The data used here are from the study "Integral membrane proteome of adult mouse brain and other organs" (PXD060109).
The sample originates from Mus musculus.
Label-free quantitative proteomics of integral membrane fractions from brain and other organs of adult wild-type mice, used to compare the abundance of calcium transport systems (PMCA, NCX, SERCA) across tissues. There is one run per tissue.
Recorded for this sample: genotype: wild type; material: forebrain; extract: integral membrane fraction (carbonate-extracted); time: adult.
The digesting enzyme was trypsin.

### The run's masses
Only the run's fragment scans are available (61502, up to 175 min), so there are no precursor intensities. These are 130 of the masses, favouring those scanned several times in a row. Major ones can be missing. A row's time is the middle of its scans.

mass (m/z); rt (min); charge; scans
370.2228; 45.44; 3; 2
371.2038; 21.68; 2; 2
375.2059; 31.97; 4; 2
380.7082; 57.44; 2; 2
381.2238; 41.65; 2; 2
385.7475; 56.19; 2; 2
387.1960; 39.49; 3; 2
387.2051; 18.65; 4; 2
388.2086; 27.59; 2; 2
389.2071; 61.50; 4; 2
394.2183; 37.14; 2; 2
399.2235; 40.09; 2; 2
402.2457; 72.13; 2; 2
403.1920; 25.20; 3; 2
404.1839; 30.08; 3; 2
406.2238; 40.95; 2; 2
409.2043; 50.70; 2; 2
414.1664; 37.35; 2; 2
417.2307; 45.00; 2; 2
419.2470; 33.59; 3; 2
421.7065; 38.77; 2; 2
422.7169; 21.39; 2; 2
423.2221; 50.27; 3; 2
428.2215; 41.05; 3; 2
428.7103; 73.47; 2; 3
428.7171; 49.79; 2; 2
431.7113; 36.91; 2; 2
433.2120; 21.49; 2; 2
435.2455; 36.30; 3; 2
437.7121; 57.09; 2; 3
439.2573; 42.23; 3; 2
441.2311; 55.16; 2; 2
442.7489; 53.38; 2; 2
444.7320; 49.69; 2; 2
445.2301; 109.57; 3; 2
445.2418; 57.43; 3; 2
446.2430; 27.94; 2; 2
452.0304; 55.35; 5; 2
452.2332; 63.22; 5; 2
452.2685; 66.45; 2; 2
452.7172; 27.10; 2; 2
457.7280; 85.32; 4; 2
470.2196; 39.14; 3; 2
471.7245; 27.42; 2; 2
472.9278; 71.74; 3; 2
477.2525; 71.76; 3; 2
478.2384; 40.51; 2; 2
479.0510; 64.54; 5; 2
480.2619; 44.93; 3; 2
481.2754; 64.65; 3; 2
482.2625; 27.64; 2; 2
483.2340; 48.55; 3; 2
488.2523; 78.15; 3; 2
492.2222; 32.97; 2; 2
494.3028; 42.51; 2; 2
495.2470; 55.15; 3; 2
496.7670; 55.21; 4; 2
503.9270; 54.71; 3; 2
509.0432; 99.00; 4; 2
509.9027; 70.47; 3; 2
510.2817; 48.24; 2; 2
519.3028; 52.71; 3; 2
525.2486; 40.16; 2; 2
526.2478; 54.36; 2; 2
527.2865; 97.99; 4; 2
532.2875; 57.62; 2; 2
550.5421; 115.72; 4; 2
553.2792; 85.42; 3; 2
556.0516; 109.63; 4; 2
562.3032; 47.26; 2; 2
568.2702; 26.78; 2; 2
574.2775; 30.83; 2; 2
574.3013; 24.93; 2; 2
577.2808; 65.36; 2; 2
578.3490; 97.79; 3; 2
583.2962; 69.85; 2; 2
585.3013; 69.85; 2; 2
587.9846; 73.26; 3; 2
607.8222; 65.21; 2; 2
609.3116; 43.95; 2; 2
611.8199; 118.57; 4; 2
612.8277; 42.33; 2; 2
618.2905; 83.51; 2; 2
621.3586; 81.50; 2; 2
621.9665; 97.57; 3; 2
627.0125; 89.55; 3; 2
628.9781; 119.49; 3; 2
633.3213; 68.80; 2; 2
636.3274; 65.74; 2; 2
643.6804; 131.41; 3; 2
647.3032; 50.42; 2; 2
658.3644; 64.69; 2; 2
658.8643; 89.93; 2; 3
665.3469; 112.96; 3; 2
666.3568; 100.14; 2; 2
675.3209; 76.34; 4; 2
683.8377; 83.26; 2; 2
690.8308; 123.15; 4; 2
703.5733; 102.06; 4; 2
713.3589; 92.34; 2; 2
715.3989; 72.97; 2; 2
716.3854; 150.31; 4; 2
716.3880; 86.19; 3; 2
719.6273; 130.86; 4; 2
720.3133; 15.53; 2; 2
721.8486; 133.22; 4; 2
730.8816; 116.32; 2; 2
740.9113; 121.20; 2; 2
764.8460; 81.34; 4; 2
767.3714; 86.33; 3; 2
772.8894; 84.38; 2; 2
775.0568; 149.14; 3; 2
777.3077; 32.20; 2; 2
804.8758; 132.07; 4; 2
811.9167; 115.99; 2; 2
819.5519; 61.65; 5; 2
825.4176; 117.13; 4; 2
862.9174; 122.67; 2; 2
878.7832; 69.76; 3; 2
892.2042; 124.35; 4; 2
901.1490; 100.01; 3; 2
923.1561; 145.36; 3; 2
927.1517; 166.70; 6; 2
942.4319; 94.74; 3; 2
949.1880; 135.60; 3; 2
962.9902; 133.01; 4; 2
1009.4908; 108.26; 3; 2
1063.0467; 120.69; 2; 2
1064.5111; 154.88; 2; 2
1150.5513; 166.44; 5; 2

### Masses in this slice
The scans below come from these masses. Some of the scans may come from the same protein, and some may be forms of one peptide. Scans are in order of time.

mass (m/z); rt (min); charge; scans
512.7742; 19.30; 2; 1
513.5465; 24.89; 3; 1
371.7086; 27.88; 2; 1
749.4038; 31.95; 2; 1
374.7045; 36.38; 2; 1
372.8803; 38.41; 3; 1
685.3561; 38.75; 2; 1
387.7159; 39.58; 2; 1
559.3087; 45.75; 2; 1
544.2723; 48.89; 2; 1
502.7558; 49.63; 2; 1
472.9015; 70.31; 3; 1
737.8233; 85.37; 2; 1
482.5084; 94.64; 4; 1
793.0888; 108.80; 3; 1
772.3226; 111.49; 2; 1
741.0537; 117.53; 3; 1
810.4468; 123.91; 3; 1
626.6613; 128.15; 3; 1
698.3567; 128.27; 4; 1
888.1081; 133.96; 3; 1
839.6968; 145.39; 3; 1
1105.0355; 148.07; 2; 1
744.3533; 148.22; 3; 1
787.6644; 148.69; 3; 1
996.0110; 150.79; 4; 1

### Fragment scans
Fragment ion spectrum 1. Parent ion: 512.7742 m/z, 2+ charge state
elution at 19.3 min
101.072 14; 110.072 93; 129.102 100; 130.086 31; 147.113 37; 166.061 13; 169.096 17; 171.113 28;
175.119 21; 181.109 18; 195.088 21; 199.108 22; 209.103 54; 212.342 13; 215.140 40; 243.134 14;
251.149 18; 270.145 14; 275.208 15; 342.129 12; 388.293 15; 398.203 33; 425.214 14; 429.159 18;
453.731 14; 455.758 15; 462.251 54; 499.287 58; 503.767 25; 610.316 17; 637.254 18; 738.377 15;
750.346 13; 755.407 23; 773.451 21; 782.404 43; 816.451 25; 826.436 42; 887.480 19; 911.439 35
Explained peaks: 110.07 -> imm(H) | 129.10 -> y1-H2O | 130.09 -> y1-NH3 | 147.11 -> y1 | 181.11 -> a2 | 209.10 -> b2 | 275.21 -> y2 | 342.13 -> internal PED | 388.29 -> y3 | 429.16 -> internal SPED | 503.77 -> parent-H2O++ | 637.25 -> b6 | 750.35 -> b7 | 816.45 -> y7 | 887.48 -> y8
Proposed peptide: HASPEDIKK 90%
Source protein: DnaJ homolog subfamily B member 6 (Dnajb6, O54946)
Likely also present: TPAQQPGPTK (2+), giving 199.11 -> b2 | 270.15 -> b3 | 398.20 -> b4 | 499.29 -> y5 | 755.41 -> y7 | 826.44 -> y8

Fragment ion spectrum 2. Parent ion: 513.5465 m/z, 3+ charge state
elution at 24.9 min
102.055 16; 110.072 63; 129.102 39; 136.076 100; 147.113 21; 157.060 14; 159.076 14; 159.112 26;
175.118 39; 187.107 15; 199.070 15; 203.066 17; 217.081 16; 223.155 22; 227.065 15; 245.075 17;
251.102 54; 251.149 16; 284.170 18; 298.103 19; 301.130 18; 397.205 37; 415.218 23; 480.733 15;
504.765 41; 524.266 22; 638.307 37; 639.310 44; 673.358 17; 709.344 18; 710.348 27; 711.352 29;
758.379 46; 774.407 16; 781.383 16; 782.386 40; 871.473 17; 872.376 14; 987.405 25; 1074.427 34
Explained peaks: 102.06 -> imm(E) | 110.07 -> imm(H) | 129.10 -> y1-H2O | 136.08 -> imm(Y) | 147.11 -> y1 | 159.11 -> a2 | 187.11 -> b2 | 284.17 -> y2 | 872.38 -> y7 | 987.41 -> y8 | 1074.43 -> y9
Proposed peptide: VSDYSDDDTQEHK 99%
Source protein: V-set and transmembrane domain-containing protein 2B (Vstm2b, Q9JME9)

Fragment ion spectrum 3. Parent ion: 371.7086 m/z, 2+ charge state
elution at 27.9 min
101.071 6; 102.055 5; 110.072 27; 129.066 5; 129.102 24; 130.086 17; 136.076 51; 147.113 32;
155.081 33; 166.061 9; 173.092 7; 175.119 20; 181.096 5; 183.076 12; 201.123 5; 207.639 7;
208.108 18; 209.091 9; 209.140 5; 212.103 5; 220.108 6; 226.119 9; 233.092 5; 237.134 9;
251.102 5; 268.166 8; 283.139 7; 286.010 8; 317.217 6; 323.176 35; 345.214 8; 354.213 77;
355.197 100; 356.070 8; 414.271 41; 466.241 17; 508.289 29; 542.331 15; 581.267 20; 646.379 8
Explained peaks: 102.06 -> a1 | 129.10 -> y1-H2O | 130.09 -> y1-NH3 | 147.11 -> y1 | 173.09 -> a2 | 183.08 -> b2-H2O | 207.64 -> y4++ | 317.22 -> y3 | 414.27 -> y4 | 542.33 -> y6
Proposed peptide: EAGAPGIK 99%
Source protein: Zinc transporter SLC39A7 (Slc39a7, Q31125)

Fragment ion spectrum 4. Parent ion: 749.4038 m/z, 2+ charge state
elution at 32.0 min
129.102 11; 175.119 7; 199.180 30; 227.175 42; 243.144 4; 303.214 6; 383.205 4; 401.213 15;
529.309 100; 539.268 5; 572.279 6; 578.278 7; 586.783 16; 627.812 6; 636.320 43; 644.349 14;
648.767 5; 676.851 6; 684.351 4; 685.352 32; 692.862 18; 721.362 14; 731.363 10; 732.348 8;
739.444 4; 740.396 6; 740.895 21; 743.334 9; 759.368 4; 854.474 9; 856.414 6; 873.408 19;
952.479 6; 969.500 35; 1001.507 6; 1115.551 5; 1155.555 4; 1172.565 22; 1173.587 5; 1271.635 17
Explained peaks: 129.10 -> y1-H2O | 199.18 -> a2 | 227.18 -> b2 | 243.14 -> internal NK | 303.21 -> y2 | 383.21 -> internal PER | 529.31 -> y4 | 578.28 -> y10-NH3++ | 586.78 -> y10++ | 627.81 -> y11-NH3++ | 636.32 -> y11++ | 684.35 -> y12-NH3++ | 692.86 -> y12++ | 739.44 -> b7 | 740.40 -> parent-H2O++ | 740.90 -> parent-NH3++ | 759.37 -> y6 | 854.47 -> b8 | 873.41 -> y7 | 952.48 -> b9-NH3 | 969.50 -> b9 | 1001.51 -> y8 | 1115.55 -> y9 | 1172.57 -> y10 | 1271.64 -> y11
Proposed peptide: ILVGNKNDDPERK 99%
Source protein: Ras-related protein Rab-35 (Rab35, Q6PHN9)

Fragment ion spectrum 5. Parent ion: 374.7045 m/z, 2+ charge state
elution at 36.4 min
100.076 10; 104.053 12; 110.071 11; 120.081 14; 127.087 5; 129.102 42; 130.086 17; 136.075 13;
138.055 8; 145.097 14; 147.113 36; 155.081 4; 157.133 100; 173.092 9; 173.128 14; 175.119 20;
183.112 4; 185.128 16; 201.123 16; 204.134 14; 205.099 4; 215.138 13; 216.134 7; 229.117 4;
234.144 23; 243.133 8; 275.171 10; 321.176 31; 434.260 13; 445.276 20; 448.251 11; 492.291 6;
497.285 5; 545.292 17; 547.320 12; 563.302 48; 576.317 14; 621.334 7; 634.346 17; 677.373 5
Explained peaks: 104.05 -> imm(M) | 129.10 -> y1-H2O | 130.09 -> y1-NH3 | 145.10 -> a2 | 147.11 -> y1 | 155.08 -> b2-H2O | 173.09 -> b2 | 204.13 -> y2 | 275.17 -> y3 | 445.28 -> y5 | 576.32 -> y6
Proposed peptide: ATMGLAGK 99%
Source protein: Alpha-1,3/1,6-mannosyltransferase ALG2 (Alg2, Q9DBE8)

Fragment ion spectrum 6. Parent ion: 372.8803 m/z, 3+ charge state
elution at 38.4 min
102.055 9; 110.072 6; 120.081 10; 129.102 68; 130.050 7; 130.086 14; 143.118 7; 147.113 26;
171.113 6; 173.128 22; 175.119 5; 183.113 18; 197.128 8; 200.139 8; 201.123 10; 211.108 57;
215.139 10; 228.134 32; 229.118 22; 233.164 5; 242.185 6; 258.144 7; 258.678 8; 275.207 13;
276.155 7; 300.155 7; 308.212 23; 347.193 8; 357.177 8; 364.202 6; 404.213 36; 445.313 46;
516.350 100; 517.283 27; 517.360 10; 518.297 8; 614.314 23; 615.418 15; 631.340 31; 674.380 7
Explained peaks: 102.06 -> imm(E) | 129.10 -> y1-H2O | 130.09 -> y1-NH3 | 147.11 -> y1 | 173.13 -> a2 | 183.11 -> b2-H2O | 201.12 -> b2 | 614.31 -> b6 | 674.38 -> y6
Proposed peptide: TVEINGEKVK 90%
Source protein: Ras-related protein Rab-35 (Rab35, Q6PHN9) (or a close relative)

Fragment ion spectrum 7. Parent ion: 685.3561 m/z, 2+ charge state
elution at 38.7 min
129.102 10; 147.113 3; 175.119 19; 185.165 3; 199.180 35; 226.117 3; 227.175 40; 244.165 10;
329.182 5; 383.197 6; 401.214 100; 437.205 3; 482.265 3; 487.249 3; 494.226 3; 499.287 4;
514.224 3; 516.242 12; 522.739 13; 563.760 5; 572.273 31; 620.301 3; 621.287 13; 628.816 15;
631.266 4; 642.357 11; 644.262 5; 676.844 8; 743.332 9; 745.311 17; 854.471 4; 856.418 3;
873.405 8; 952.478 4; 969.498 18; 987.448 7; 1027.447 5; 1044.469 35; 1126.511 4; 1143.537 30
Relative to scan 4, this peptide measures about 128.10 Da lighter. The peaks in common include that scan's b2, b8 and b9. Moved by the same mass: scan 4's y2 to 175.12 (y1 here), y4 to 401.21 (y3 here), y6 to 631.27 (y5 here), y7 to 745.31 (y6 here), y8 to 873.41 (y7 here).
Explained peaks: 175.12 -> y1 | 199.18 -> a2 | 227.18 -> b2 | 401.21 -> y3 | 437.21 -> y7++ | 494.23 -> y8++ | 514.22 -> y9-NH3++ | 516.24 -> y4 | 522.74 -> y9++ | 563.76 -> y10-NH3++ | 572.27 -> y10++ | 620.30 -> y11-NH3++ | 628.82 -> y11++ | 631.27 -> y5 | 676.84 -> parent-NH3++ | 745.31 -> y6 | 854.47 -> b8 | 873.41 -> y7 | 952.48 -> b9-NH3 | 969.50 -> b9 | 987.45 -> y8 | 1027.45 -> y9-NH3 | 1044.47 -> y9 | 1126.51 -> y10-NH3 | 1143.54 -> y10
Proposed peptide: ILVGNKNDDPER 99%
Source protein: Ras-related protein Rab-35 (Rab35, Q6PHN9)

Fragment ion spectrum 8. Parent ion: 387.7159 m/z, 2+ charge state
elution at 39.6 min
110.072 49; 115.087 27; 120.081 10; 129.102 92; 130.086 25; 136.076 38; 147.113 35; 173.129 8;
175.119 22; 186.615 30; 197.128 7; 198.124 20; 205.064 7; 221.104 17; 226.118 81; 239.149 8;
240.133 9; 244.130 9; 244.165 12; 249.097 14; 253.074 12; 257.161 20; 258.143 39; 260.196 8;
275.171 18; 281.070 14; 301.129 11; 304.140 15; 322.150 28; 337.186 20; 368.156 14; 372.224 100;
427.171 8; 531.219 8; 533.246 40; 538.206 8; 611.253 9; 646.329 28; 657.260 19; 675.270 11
Explained peaks: no ion series assigned
Proposed peptide: no peptide assigned

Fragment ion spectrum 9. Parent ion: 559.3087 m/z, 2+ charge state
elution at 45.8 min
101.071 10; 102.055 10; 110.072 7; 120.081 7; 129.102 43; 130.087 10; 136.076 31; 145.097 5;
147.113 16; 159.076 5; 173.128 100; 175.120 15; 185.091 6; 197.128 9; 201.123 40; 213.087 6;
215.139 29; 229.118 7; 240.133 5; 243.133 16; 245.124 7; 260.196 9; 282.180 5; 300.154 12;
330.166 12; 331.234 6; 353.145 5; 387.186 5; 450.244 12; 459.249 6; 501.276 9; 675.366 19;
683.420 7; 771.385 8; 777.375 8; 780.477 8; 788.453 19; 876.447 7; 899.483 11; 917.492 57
Relative to scan 6, the neutral mass is about 0.98 Da heavier. Shared peaks include scan 6's b2 and y1. Moved by the same mass: that scan's y6 to 675.37.
Explained peaks: 102.06 -> imm(E) | 129.10 -> y1-H2O | 130.09 -> y1-NH3 | 147.11 -> y1 | 173.13 -> a2 | 201.12 -> b2 | 215.14 -> internal EI-CO | 229.12 -> internal VE | 243.13 -> internal EI | 330.17 -> b3 | 450.24 -> y8-H2O++ | 459.25 -> y8++ | 675.37 -> y6 | 788.45 -> y7 | 899.48 -> y8-H2O | 917.49 -> y8
Proposed peptide: TVEIN[Deamidated]GEKVK 70%
Source protein: Ras-related protein Rab-35 (Rab35, Q6PHN9) (or a close relative), if the peptide is right

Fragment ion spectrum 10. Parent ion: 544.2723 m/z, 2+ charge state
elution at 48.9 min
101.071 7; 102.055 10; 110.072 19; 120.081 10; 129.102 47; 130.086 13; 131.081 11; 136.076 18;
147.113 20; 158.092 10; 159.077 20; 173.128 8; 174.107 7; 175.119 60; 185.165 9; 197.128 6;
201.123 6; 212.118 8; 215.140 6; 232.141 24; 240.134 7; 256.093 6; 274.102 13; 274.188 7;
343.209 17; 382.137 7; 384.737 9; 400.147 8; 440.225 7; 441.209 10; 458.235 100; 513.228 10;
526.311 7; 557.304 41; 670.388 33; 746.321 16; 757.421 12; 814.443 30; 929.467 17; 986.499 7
Explained peaks: 102.06 -> imm(E) | 131.08 -> a2 | 158.09 -> y1-NH3 | 159.08 -> b2 | 173.13 -> internal SL-CO | 175.12 -> y1 | 197.13 -> internal VP | 201.12 -> internal SL | 232.14 -> y2 | 256.09 -> b3-H2O | 274.10 -> b3 | 400.15 -> b5-H2O | 440.23 -> y4-H2O | 441.21 -> y4-NH3 | 458.24 -> y4 | 513.23 -> b6-H2O | 557.30 -> y5 | 670.39 -> y6 | 757.42 -> y7 | 814.44 -> y8 | 929.47 -> y9 | 986.50 -> y10
Proposed peptide: TGN[Deamidated]GSLVPEGR 99%
Source protein: calcium/calmodulin-dependent protein kinase (Camk2g, A0A2I3BQP6)

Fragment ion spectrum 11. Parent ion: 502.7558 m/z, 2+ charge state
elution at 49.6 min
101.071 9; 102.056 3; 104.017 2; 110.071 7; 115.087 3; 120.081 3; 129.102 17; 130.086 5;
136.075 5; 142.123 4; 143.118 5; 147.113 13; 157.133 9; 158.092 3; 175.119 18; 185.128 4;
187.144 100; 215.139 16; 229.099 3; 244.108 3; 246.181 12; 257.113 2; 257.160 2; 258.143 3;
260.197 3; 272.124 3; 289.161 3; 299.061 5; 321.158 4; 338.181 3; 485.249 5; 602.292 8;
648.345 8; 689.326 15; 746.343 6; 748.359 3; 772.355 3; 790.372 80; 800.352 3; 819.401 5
Explained peaks: 136.08 -> imm(Y) | 158.09 -> y1-NH3 | 175.12 -> y1 | 187.14 -> a2 | 215.14 -> b2 | 321.16 -> y2-NH3 | 338.18 -> y2 | 602.29 -> y4 | 689.33 -> y5 | 772.36 -> y6-H2O | 790.37 -> y6
Proposed peptide: TITSTYYR 99%
Source protein: Ras-related protein Rab-35 (Rab35, Q6PHN9)

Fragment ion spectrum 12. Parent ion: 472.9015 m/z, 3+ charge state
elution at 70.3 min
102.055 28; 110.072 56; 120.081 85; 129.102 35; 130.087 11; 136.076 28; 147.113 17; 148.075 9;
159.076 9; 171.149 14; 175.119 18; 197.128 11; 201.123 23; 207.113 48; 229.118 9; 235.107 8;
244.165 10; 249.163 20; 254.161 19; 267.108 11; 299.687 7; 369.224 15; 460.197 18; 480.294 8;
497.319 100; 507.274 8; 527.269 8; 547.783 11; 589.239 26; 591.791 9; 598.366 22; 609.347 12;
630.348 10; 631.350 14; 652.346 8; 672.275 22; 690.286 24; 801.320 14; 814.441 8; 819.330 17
Explained peaks: 102.06 -> imm(E) | 110.07 -> imm(H) | 120.08 -> imm(F) | 129.10 -> y1-H2O | 130.09 -> y1-NH3 | 147.11 -> y1 | 148.08 -> a1 | 244.17 -> y2 | 249.16 -> y4++ | 254.16 -> internal PR | 267.11 -> internal HE | 299.69 -> y5++ | 460.20 -> b3 | 480.29 -> y4-NH3 | 497.32 -> y4 | 547.78 -> y9++ | 589.24 -> b4 | 598.37 -> y5 | 672.28 -> b5-H2O | 690.29 -> b5 | 801.32 -> b6-H2O | 819.33 -> b6
Proposed peptide: [Formyl]-FFHETETPRPK 85%
Source protein: NADH dehydrogenase [ubiquinone] 1 alpha subcomplex subunit 6 (Ndufa6, Q9CQZ5)

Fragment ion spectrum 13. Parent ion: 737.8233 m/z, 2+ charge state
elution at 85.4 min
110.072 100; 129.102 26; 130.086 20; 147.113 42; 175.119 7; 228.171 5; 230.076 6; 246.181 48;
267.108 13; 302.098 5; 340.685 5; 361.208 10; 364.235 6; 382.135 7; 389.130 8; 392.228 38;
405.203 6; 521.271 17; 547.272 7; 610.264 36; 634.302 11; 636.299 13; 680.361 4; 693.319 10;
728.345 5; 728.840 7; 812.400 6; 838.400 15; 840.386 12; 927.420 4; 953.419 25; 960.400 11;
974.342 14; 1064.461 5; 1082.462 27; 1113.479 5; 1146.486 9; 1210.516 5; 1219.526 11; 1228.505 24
Explained peaks: 175.12 -> y1 | 230.08 -> b3 | 680.36 -> y4 | 960.40 -> y6 | 1146.49 -> y8
Proposed peptide: GGDVSVC[Trioxidation]EWYRR 40%
Source protein: Cytochrome c oxidase subunit 6B1 (Cox6b1, P56391), if the peptide is right

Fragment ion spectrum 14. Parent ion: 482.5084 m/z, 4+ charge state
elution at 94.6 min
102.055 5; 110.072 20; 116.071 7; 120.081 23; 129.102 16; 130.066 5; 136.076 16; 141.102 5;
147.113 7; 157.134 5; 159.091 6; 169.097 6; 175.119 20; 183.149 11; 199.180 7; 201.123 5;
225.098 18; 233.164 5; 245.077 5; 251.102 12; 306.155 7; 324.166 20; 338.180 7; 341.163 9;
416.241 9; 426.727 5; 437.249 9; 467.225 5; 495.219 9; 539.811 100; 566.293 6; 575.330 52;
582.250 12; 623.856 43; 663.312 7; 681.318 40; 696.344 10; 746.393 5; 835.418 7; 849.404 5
Explained peaks: 102.06 -> imm(E) | 110.07 -> imm(H) | 136.08 -> imm(Y) | 159.09 -> imm(W) | 169.10 -> b2-H2O | 175.12 -> y1 | 225.10 -> internal SH | 245.08 -> internal ED | 306.16 -> b3-H2O | 324.17 -> b3 | 338.18 -> internal SHI | 341.16 -> b6++ | 416.24 -> y10+++ | 426.73 -> y6++ | 437.25 -> b4 | 467.23 -> internal SHIE | 495.22 -> internal HIED | 539.81 -> y8++ | 566.29 -> b5 | 575.33 -> y9++ | 623.86 -> y10++ | 663.31 -> b6-H2O | 681.32 -> b6 | 696.34 -> y5 | 835.42 -> y6-NH3 | 849.40 -> b8
Proposed peptide: VSHIEDPALIRWTYAR 99%
Source protein: NADH dehydrogenase [ubiquinone] 1 beta subcomplex subunit 4 (Ndufb4, Q9CQC7)

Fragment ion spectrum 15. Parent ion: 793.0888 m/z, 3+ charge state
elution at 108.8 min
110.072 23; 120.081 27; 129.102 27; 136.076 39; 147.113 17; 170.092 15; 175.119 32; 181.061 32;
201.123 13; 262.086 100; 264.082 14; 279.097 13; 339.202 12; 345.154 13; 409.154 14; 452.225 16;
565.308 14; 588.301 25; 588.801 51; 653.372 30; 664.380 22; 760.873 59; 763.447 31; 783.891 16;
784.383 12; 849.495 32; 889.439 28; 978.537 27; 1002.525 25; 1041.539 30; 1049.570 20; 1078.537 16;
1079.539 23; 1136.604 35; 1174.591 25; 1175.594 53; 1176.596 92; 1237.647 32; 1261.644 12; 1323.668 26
Explained peaks: 110.07 -> imm(H) | 120.08 -> imm(F) | 136.08 -> imm(Y) | 175.12 -> y1 | 452.23 -> b5 | 565.31 -> b6 | 664.38 -> b7 | 763.45 -> b8 | 849.50 -> y7 | 978.54 -> y8 | 1041.54 -> b10 | 1049.57 -> y9 | 1136.60 -> y10 | 1237.65 -> y11
Proposed peptide: GTHGVIVVYDVTSAESFVNVKR 99%
Source protein: Ras-related protein Rab-35 (Rab35, Q6PHN9)

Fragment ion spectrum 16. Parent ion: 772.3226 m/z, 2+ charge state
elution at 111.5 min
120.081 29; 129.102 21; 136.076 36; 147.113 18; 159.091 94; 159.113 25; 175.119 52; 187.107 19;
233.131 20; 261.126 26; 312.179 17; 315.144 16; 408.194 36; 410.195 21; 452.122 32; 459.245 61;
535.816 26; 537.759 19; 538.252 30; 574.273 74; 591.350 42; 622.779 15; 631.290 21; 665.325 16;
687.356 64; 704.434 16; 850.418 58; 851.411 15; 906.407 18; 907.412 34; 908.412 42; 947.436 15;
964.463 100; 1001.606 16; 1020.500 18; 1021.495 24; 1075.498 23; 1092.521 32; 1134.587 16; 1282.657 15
Explained peaks: 120.08 -> imm(F) | 136.08 -> imm(Y) | 159.09 -> imm(W) | 175.12 -> y1 | 312.18 -> y2 | 315.14 -> internal WQ | 452.12 -> b3 | 459.25 -> y3 | 537.76 -> y8-H2O++ | 538.25 -> y8-NH3++ | 574.27 -> y4 | 631.29 -> y9-NH3++ | 687.36 -> y5 | 850.42 -> y6 | 947.44 -> y7-NH3 | 964.46 -> y7 | 1075.50 -> y8-NH3 | 1092.52 -> y8
Proposed peptide: NC[Trioxidation]WQNYLDFHR 85%
Source protein: Cytochrome c oxidase subunit 6B1 (Cox6b1, P56391)

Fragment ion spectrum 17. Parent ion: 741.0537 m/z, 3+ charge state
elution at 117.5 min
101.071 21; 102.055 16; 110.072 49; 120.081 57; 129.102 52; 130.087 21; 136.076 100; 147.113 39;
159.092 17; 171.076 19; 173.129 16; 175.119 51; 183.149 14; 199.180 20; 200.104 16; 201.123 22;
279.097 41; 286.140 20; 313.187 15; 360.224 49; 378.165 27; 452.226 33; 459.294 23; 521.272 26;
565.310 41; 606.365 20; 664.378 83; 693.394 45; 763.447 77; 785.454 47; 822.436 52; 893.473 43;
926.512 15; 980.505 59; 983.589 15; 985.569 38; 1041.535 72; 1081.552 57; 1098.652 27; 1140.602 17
Compared with scan 15, this peptide measures about 156.11 Da lighter. Recurring here: scan 15's b5, b6, b7, b8 and b10. Shifted by that mass: scan 15's y7 to 693.39 (y6 here), y8 to 822.44 (y7 here), y9 to 893.47 (y8 here), y10 to 980.51 (y9 here), y11 to 1081.55 (y10 here).
Explained peaks: 102.06 -> imm(E) | 110.07 -> imm(H) | 120.08 -> imm(F) | 129.10 -> y1-H2O | 130.09 -> y1-NH3 | 136.08 -> imm(Y) | 147.11 -> y1 | 173.13 -> internal VT-CO | 201.12 -> internal VT | 279.10 -> internal YD | 313.19 -> internal VNV | 360.22 -> y3 | 378.17 -> internal VYD | 452.23 -> b5 | 459.29 -> y4 | 521.27 -> b10++ | 565.31 -> b6 | 606.37 -> y5 | 664.38 -> b7 | 693.39 -> y6 | 763.45 -> b8 | 822.44 -> y7 | 893.47 -> y8 | 926.51 -> b9 | 980.51 -> y9 | 1041.54 -> b10 | 1081.55 -> y10 | 1140.60 -> b11
Proposed peptide: GTHGVIVVYDVTSAESFVNVK 99%
Source protein: Ras-related protein Rab-35 (Rab35, Q6PHN9)
Likely also present: EGVVITVPAIISER (2+), giving 175.12 -> y1 | 286.14 -> b3 | 785.45 -> y7 | 985.57 -> y9 | 1098.65 -> y10

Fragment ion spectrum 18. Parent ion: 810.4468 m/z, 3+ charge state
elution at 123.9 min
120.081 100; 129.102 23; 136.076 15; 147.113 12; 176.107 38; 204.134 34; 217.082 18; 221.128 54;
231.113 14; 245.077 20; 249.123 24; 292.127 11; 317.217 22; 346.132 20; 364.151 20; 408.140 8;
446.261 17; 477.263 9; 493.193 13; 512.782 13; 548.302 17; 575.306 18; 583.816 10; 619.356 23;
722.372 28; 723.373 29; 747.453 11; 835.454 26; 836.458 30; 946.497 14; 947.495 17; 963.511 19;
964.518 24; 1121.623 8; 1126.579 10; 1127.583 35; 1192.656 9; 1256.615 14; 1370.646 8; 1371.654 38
Explained peaks: 120.08 -> imm(F) | 477.26 -> b10++ | 512.78 -> b11++ | 548.30 -> b12++ | 575.31 -> b13-NH3++ | 583.82 -> b13++ | 619.36 -> y5 | 747.45 -> y6 | 1121.62 -> y10 | 1192.66 -> y11
Proposed peptide: [Acetyl]-AAAATGLRQAAAAAASTSVKPIFSR 90%
Source protein: NADH dehydrogenase [ubiquinone] 1 alpha subcomplex subunit 6 (Ndufa6, Q9CQZ5)
Likely also present: FTDEYQLFEELGK (2+), giving 147.11 -> y1 | 204.13 -> y2 | 249.12 -> b2 | 317.22 -> y3 | 364.15 -> b3 | 446.26 -> y4 | 493.19 -> b4 | 722.37 -> y6 | 835.45 -> y7 | 963.51 -> y8 | 1126.58 -> y9 | 1370.65 -> y11

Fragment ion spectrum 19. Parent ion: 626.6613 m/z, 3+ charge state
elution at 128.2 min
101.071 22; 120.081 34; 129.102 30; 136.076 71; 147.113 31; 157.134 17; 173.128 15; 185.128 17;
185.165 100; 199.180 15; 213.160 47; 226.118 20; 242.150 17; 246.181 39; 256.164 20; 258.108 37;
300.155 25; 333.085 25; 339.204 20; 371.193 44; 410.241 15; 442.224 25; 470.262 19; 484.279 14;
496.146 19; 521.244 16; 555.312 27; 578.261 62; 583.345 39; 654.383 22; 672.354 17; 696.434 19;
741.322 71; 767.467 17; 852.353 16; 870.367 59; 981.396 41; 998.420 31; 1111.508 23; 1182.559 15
Explained peaks: 101.07 -> imm(Q) | 129.10 -> y1-H2O | 136.08 -> imm(Y) | 147.11 -> y1 | 157.13 -> internal AL-CO | 185.13 -> internal AL | 185.17 -> a2 | 213.16 -> b2 | 242.15 -> internal LQ | 246.18 -> y2 | 256.16 -> internal AAL | 258.11 -> internal QE | 300.16 -> internal LDA | 333.09 -> internal GC[Carbamidomethyl]D | 371.19 -> internal LQE | 521.24 -> y4 | 578.26 -> y5 | 583.35 -> b6 | 696.43 -> b7 | 741.32 -> y6 | 767.47 -> b8 | 852.35 -> y7-H2O | 870.37 -> y7 | 981.40 -> y8-NH3 | 998.42 -> y8 | 1111.51 -> y9
Proposed peptide: LVLDAALALQEYGC[Carbamidomethyl]DVK 99%
Source protein: Alpha-1,3/1,6-mannosyltransferase ALG2 (Alg2, Q9DBE8)

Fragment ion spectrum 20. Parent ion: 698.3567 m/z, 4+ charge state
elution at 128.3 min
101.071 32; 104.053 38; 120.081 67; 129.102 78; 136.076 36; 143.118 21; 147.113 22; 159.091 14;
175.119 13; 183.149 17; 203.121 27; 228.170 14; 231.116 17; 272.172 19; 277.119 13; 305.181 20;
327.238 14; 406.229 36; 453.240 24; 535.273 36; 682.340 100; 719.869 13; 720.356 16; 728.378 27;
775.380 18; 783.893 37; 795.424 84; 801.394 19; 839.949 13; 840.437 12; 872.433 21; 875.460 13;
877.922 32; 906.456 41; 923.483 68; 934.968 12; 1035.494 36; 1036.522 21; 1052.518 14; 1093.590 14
Explained peaks: 101.07 -> imm(Q) | 104.05 -> imm(M) | 120.08 -> imm(F) | 129.10 -> y1-H2O | 136.08 -> imm(Y) | 147.11 -> y1 | 228.17 -> b2 | 277.12 -> internal FE | 305.18 -> y3 | 327.24 -> b3 | 406.23 -> y4 | 453.24 -> y8-H2O++ | 535.27 -> y5 | 682.34 -> y6 | 719.87 -> b13++ | 775.38 -> b14-NH3++ | 783.89 -> b14++ | 795.42 -> y7 | 801.39 -> b7 | 872.43 -> b8 | 877.92 -> b16++ | 906.46 -> y8-NH3 | 923.48 -> y8 | 1035.49 -> b9 | 1093.59 -> y10
Proposed peptide: KVVETEDAYKFAGQMGIQLFETSAK 99%
Source protein: Ras-related protein Rab-35 (Rab35, Q6PHN9)

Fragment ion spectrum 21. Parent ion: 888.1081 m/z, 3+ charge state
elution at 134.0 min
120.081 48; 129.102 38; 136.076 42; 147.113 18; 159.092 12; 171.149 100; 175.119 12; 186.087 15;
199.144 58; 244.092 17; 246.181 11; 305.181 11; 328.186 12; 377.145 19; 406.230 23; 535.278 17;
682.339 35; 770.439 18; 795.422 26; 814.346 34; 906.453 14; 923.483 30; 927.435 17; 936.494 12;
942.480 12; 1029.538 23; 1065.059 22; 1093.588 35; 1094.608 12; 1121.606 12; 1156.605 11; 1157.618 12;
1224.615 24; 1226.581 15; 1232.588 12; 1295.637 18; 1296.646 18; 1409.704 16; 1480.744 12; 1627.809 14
Against scan 20, the neutral mass is about 128.10 Da lighter. Shared peaks include scan 20's y1, y3, y4, y6, y7, y8 and y10. Shifted by that mass: scan 20's b3 to 199.14 (b2 here).
Explained peaks: 120.08 -> imm(F) | 129.10 -> y1-H2O | 136.08 -> imm(Y) | 147.11 -> y1 | 171.15 -> a2 | 186.09 -> internal GQ | 199.14 -> b2 | 305.18 -> y3 | 328.19 -> b3 | 406.23 -> y4 | 682.34 -> y6 | 795.42 -> y7 | 906.45 -> y8-NH3 | 923.48 -> y8 | 1093.59 -> y10 | 1232.59 -> y22++ | 1409.70 -> y13 | 1480.74 -> y14 | 1627.81 -> y15
Proposed peptide: VVETEDAYKFAGQMGIQLFETSAK 99%
Source protein: Ras-related protein Rab-35 (Rab35, Q6PHN9)

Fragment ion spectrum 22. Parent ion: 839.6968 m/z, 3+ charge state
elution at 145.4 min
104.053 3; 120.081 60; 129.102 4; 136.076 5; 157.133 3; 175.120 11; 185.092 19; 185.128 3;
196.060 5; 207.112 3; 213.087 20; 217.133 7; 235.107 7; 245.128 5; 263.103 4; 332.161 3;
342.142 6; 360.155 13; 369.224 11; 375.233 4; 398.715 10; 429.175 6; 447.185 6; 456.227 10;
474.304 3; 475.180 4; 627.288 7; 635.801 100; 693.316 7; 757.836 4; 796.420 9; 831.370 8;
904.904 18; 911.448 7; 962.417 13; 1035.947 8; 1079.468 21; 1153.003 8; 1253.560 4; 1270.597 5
Explained peaks: 120.08 -> imm(F) | 175.12 -> y1 | 185.09 -> a2 | 207.11 -> internal FS-CO | 213.09 -> b2 | 217.13 -> internal PF-CO | 235.11 -> internal FS | 245.13 -> internal PF | 263.10 -> internal FD | 332.16 -> a3 | 342.14 -> b3-H2O | 360.16 -> b3 | 398.72 -> y6++ | 429.18 -> b4-H2O | 447.19 -> b4 | 456.23 -> y7++ | 475.18 -> internal DPFD | 627.29 -> y10-NH3++ | 635.80 -> y10++ | 693.32 -> y11++ | 757.84 -> y12++ | 796.42 -> y6 | 831.37 -> y13++ | 904.90 -> y14++ | 911.45 -> y7 | 962.42 -> y15++ | 1035.95 -> y16++ | 1079.47 -> y17++ | 1153.00 -> y18++ | 1253.56 -> y10-NH3 | 1270.60 -> y10
Proposed peptide: DPFSFDFFEDPFDDFFGNRR 99%
Source protein: DnaJ homolog subfamily B member 6 (Dnajb6, O54946)

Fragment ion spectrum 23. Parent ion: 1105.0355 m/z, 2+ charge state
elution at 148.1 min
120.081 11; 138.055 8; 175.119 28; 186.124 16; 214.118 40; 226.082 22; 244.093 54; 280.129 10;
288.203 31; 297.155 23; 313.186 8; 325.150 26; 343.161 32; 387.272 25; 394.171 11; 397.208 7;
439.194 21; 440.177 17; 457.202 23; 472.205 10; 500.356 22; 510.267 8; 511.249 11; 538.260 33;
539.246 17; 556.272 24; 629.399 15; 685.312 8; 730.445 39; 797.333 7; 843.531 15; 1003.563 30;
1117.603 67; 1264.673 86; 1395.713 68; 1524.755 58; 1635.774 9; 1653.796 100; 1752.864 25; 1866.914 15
Explained peaks: 120.08 -> imm(F) | 175.12 -> y1 | 186.12 -> internal NV-CO | 214.12 -> internal NV | 226.08 -> b2-H2O | 244.09 -> b2 | 288.20 -> y2 | 313.19 -> internal VNV | 325.15 -> b3-H2O | 343.16 -> b3 | 387.27 -> y3 | 439.19 -> b4-H2O | 440.18 -> b4-NH3 | 457.20 -> b4 | 472.21 -> internal NVEE | 500.36 -> y4 | 538.26 -> b5-H2O | 539.25 -> b5-NH3 | 556.27 -> b5 | 629.40 -> y5 | 685.31 -> b6 | 730.45 -> y6 | 797.33 -> b7-NH3 | 843.53 -> y7 | 1003.56 -> y8 | 1117.60 -> y9 | 1264.67 -> y10 | 1395.71 -> y11 | 1524.76 -> y12 | 1635.77 -> y13-H2O | 1653.80 -> y13 | 1752.86 -> y14 | 1866.91 -> y15
Proposed peptide: ENVNVEEMFNC[Carbamidomethyl]ITELVLR 99%
Source protein: Ras-related protein Rab-35 (Rab35, Q6PHN9)

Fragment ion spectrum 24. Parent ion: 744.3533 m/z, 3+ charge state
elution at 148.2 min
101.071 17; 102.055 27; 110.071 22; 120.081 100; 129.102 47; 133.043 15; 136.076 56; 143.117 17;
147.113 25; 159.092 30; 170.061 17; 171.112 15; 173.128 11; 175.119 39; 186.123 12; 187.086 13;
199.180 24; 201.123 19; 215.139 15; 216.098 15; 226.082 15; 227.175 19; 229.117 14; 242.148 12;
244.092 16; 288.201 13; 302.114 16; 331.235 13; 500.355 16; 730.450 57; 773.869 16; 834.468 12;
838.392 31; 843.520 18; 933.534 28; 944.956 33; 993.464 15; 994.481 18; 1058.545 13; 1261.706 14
Against scan 23, the neutral mass is about 21.98 Da heavier. Shared peaks include scan 23's b2, y1, y2, y4, y6 and y7.
Explained peaks: 102.06 -> a1 | 120.08 -> imm(F) | 133.04 -> imm(C(cam)) | 175.12 -> y1 | 201.12 -> internal VE-CO | 215.14 -> internal IT | 216.10 -> a2 | 226.08 -> b2-H2O | 229.12 -> internal VE | 244.09 -> b2 | 288.20 -> y2 | 500.36 -> y4 | 730.45 -> y6 | 773.87 -> y12++ | 838.39 -> y13++ | 843.52 -> y7 | 944.96 -> y15++ | 994.48 -> y16++
Proposed peptide: ENVNVEEMFNC[Carbamidomethyl]ITELVLR with a sodium ion in place of a proton (+21.982 Da); the site is not settled 90%
Source protein: Ras-related protein Rab-35 (Rab35, Q6PHN9)

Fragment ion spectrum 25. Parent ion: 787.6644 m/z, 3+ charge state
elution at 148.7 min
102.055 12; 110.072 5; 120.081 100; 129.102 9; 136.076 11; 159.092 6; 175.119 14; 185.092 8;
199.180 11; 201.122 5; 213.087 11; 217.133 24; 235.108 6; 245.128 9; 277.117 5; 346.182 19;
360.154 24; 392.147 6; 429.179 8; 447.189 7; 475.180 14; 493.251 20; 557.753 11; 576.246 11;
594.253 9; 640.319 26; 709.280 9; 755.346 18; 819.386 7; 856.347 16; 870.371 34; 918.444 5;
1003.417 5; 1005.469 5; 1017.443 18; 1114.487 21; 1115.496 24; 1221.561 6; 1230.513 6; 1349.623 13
Relative to scan 22, the neutral mass is about 156.10 Da lighter. Shared peaks include scan 22's b2, b3, b4 and y1. Moved by the same mass, divided by the ion's charge: scan 22's y6 to 640.32 (y5 here), y7 to 755.35 (y6 here), y10 to 1114.49 (y9 here), y10++ to 557.75 (y9++ here).
Explained peaks: 102.06 -> imm(E) | 120.08 -> imm(F) | 175.12 -> y1 | 185.09 -> a2 | 213.09 -> b2 | 217.13 -> internal PF-CO | 235.11 -> internal FS | 245.13 -> internal PF | 277.12 -> internal FE | 346.18 -> y3 | 360.15 -> b3 | 392.15 -> internal FED | 429.18 -> b4-H2O | 447.19 -> b4 | 475.18 -> internal DPFD | 493.25 -> y4 | 557.75 -> y9++ | 576.25 -> b5-H2O | 594.25 -> b5 | 640.32 -> y5 | 709.28 -> b6 | 755.35 -> y6 | 856.35 -> b7 | 870.37 -> y7 | 1003.42 -> b8 | 1017.44 -> y8 | 1114.49 -> y9 | 1115.50 -> y9 M+1
Proposed peptide: DPFSFDFFEDPFDDFFGNR 99%
Source protein: DnaJ homolog subfamily B member 6 (Dnajb6, O54946)

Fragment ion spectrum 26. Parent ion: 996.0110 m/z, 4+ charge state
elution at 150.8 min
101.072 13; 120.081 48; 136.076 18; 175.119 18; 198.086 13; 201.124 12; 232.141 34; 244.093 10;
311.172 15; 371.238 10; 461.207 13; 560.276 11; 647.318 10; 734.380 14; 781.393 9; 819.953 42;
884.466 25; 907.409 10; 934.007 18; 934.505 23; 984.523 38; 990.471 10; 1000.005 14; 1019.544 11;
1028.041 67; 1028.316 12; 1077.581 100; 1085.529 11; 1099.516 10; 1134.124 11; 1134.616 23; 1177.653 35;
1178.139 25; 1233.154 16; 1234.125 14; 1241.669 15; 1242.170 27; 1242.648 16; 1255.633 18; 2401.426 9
Explained peaks: no ion series assigned
Proposed peptide: no reliable match

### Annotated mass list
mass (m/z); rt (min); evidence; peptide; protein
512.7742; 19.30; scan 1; HASPEDIKK; Dnajb6
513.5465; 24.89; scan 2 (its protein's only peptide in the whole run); VSDYSDDDTQEHK; Vstm2b (rests on one peptide)
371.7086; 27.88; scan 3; EAGAPGIK; Slc39a7
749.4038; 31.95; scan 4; ILVGNKNDDPERK; Rab35
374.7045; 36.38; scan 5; ATMGLAGK; Alg2
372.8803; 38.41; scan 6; TVEINGEKVK; Rab35 (or a close relative)
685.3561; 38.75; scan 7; ILVGNKNDDPER; Rab35
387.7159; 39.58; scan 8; unknown; -
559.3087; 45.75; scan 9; TVEIN[Deamidated]GEKVK (uncertain); Rab35 (or a close relative), if the peptide is right
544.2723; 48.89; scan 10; TGN[Deamidated]GSLVPEGR; Camk2g
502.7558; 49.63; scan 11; TITSTYYR; Rab35
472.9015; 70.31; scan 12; [Formyl]-FFHETETPRPK; Ndufa6
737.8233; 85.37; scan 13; GGDVSVC[Trioxidation]EWYRR (only a guess); Cox6b1, if the peptide is right
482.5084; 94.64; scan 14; VSHIEDPALIRWTYAR; Ndufb4
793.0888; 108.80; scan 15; GTHGVIVVYDVTSAESFVNVKR; Rab35
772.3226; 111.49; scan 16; NC[Trioxidation]WQNYLDFHR; Cox6b1
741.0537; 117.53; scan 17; GTHGVIVVYDVTSAESFVNVK; Rab35
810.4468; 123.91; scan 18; [Acetyl]-AAAATGLRQAAAAAASTSVKPIFSR; Ndufa6
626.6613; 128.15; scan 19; LVLDAALALQEYGC[Carbamidomethyl]DVK; Alg2
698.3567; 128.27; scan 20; KVVETEDAYKFAGQMGIQLFETSAK; Rab35
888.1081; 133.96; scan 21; VVETEDAYKFAGQMGIQLFETSAK; Rab35
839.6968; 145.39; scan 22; DPFSFDFFEDPFDDFFGNRR; Dnajb6
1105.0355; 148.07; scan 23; ENVNVEEMFNC[Carbamidomethyl]ITELVLR; Rab35
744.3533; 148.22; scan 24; ENVNVEEMFNC[Carbamidomethyl]ITELVLR and a sodium ion in place of a proton (+21.982 Da), position not fixed by the fragments; Rab35
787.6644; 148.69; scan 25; DPFSFDFFEDPFDDFFGNR; Dnajb6
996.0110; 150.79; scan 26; unknown; -

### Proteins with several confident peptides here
- Scans 1, 22 and 25: 3 peptides of DnaJ homolog subfamily B member 6 (Dnajb6, O54946). These scans cover residues 13-21 and 109-128 of its 365 residues.
- Scans 4, 6, 7, 11, 15, 17, 20, 21, 23 and 24: 9 peptides of Ras-related protein Rab-35 (Rab35, Q6PHN9). These scans cover residues 49-58, 72-101 and 116-170 of its 201 residues. 1 of the peptides could also come from a close relative. Scan 9 may belong here too.
- Scans 5 and 19: 2 peptides of Alpha-1,3/1,6-mannosyltransferase ALG2 (Alg2, Q9DBE8). These scans cover residues 32-48 and 384-391 of its 415 residues.
- Scans 12 and 18: 2 peptides of NADH dehydrogenase [ubiquinone] 1 alpha subcomplex subunit 6 (Ndufa6, Q9CQZ5). These scans cover residues 2-26 and 109-119 of its 131 residues.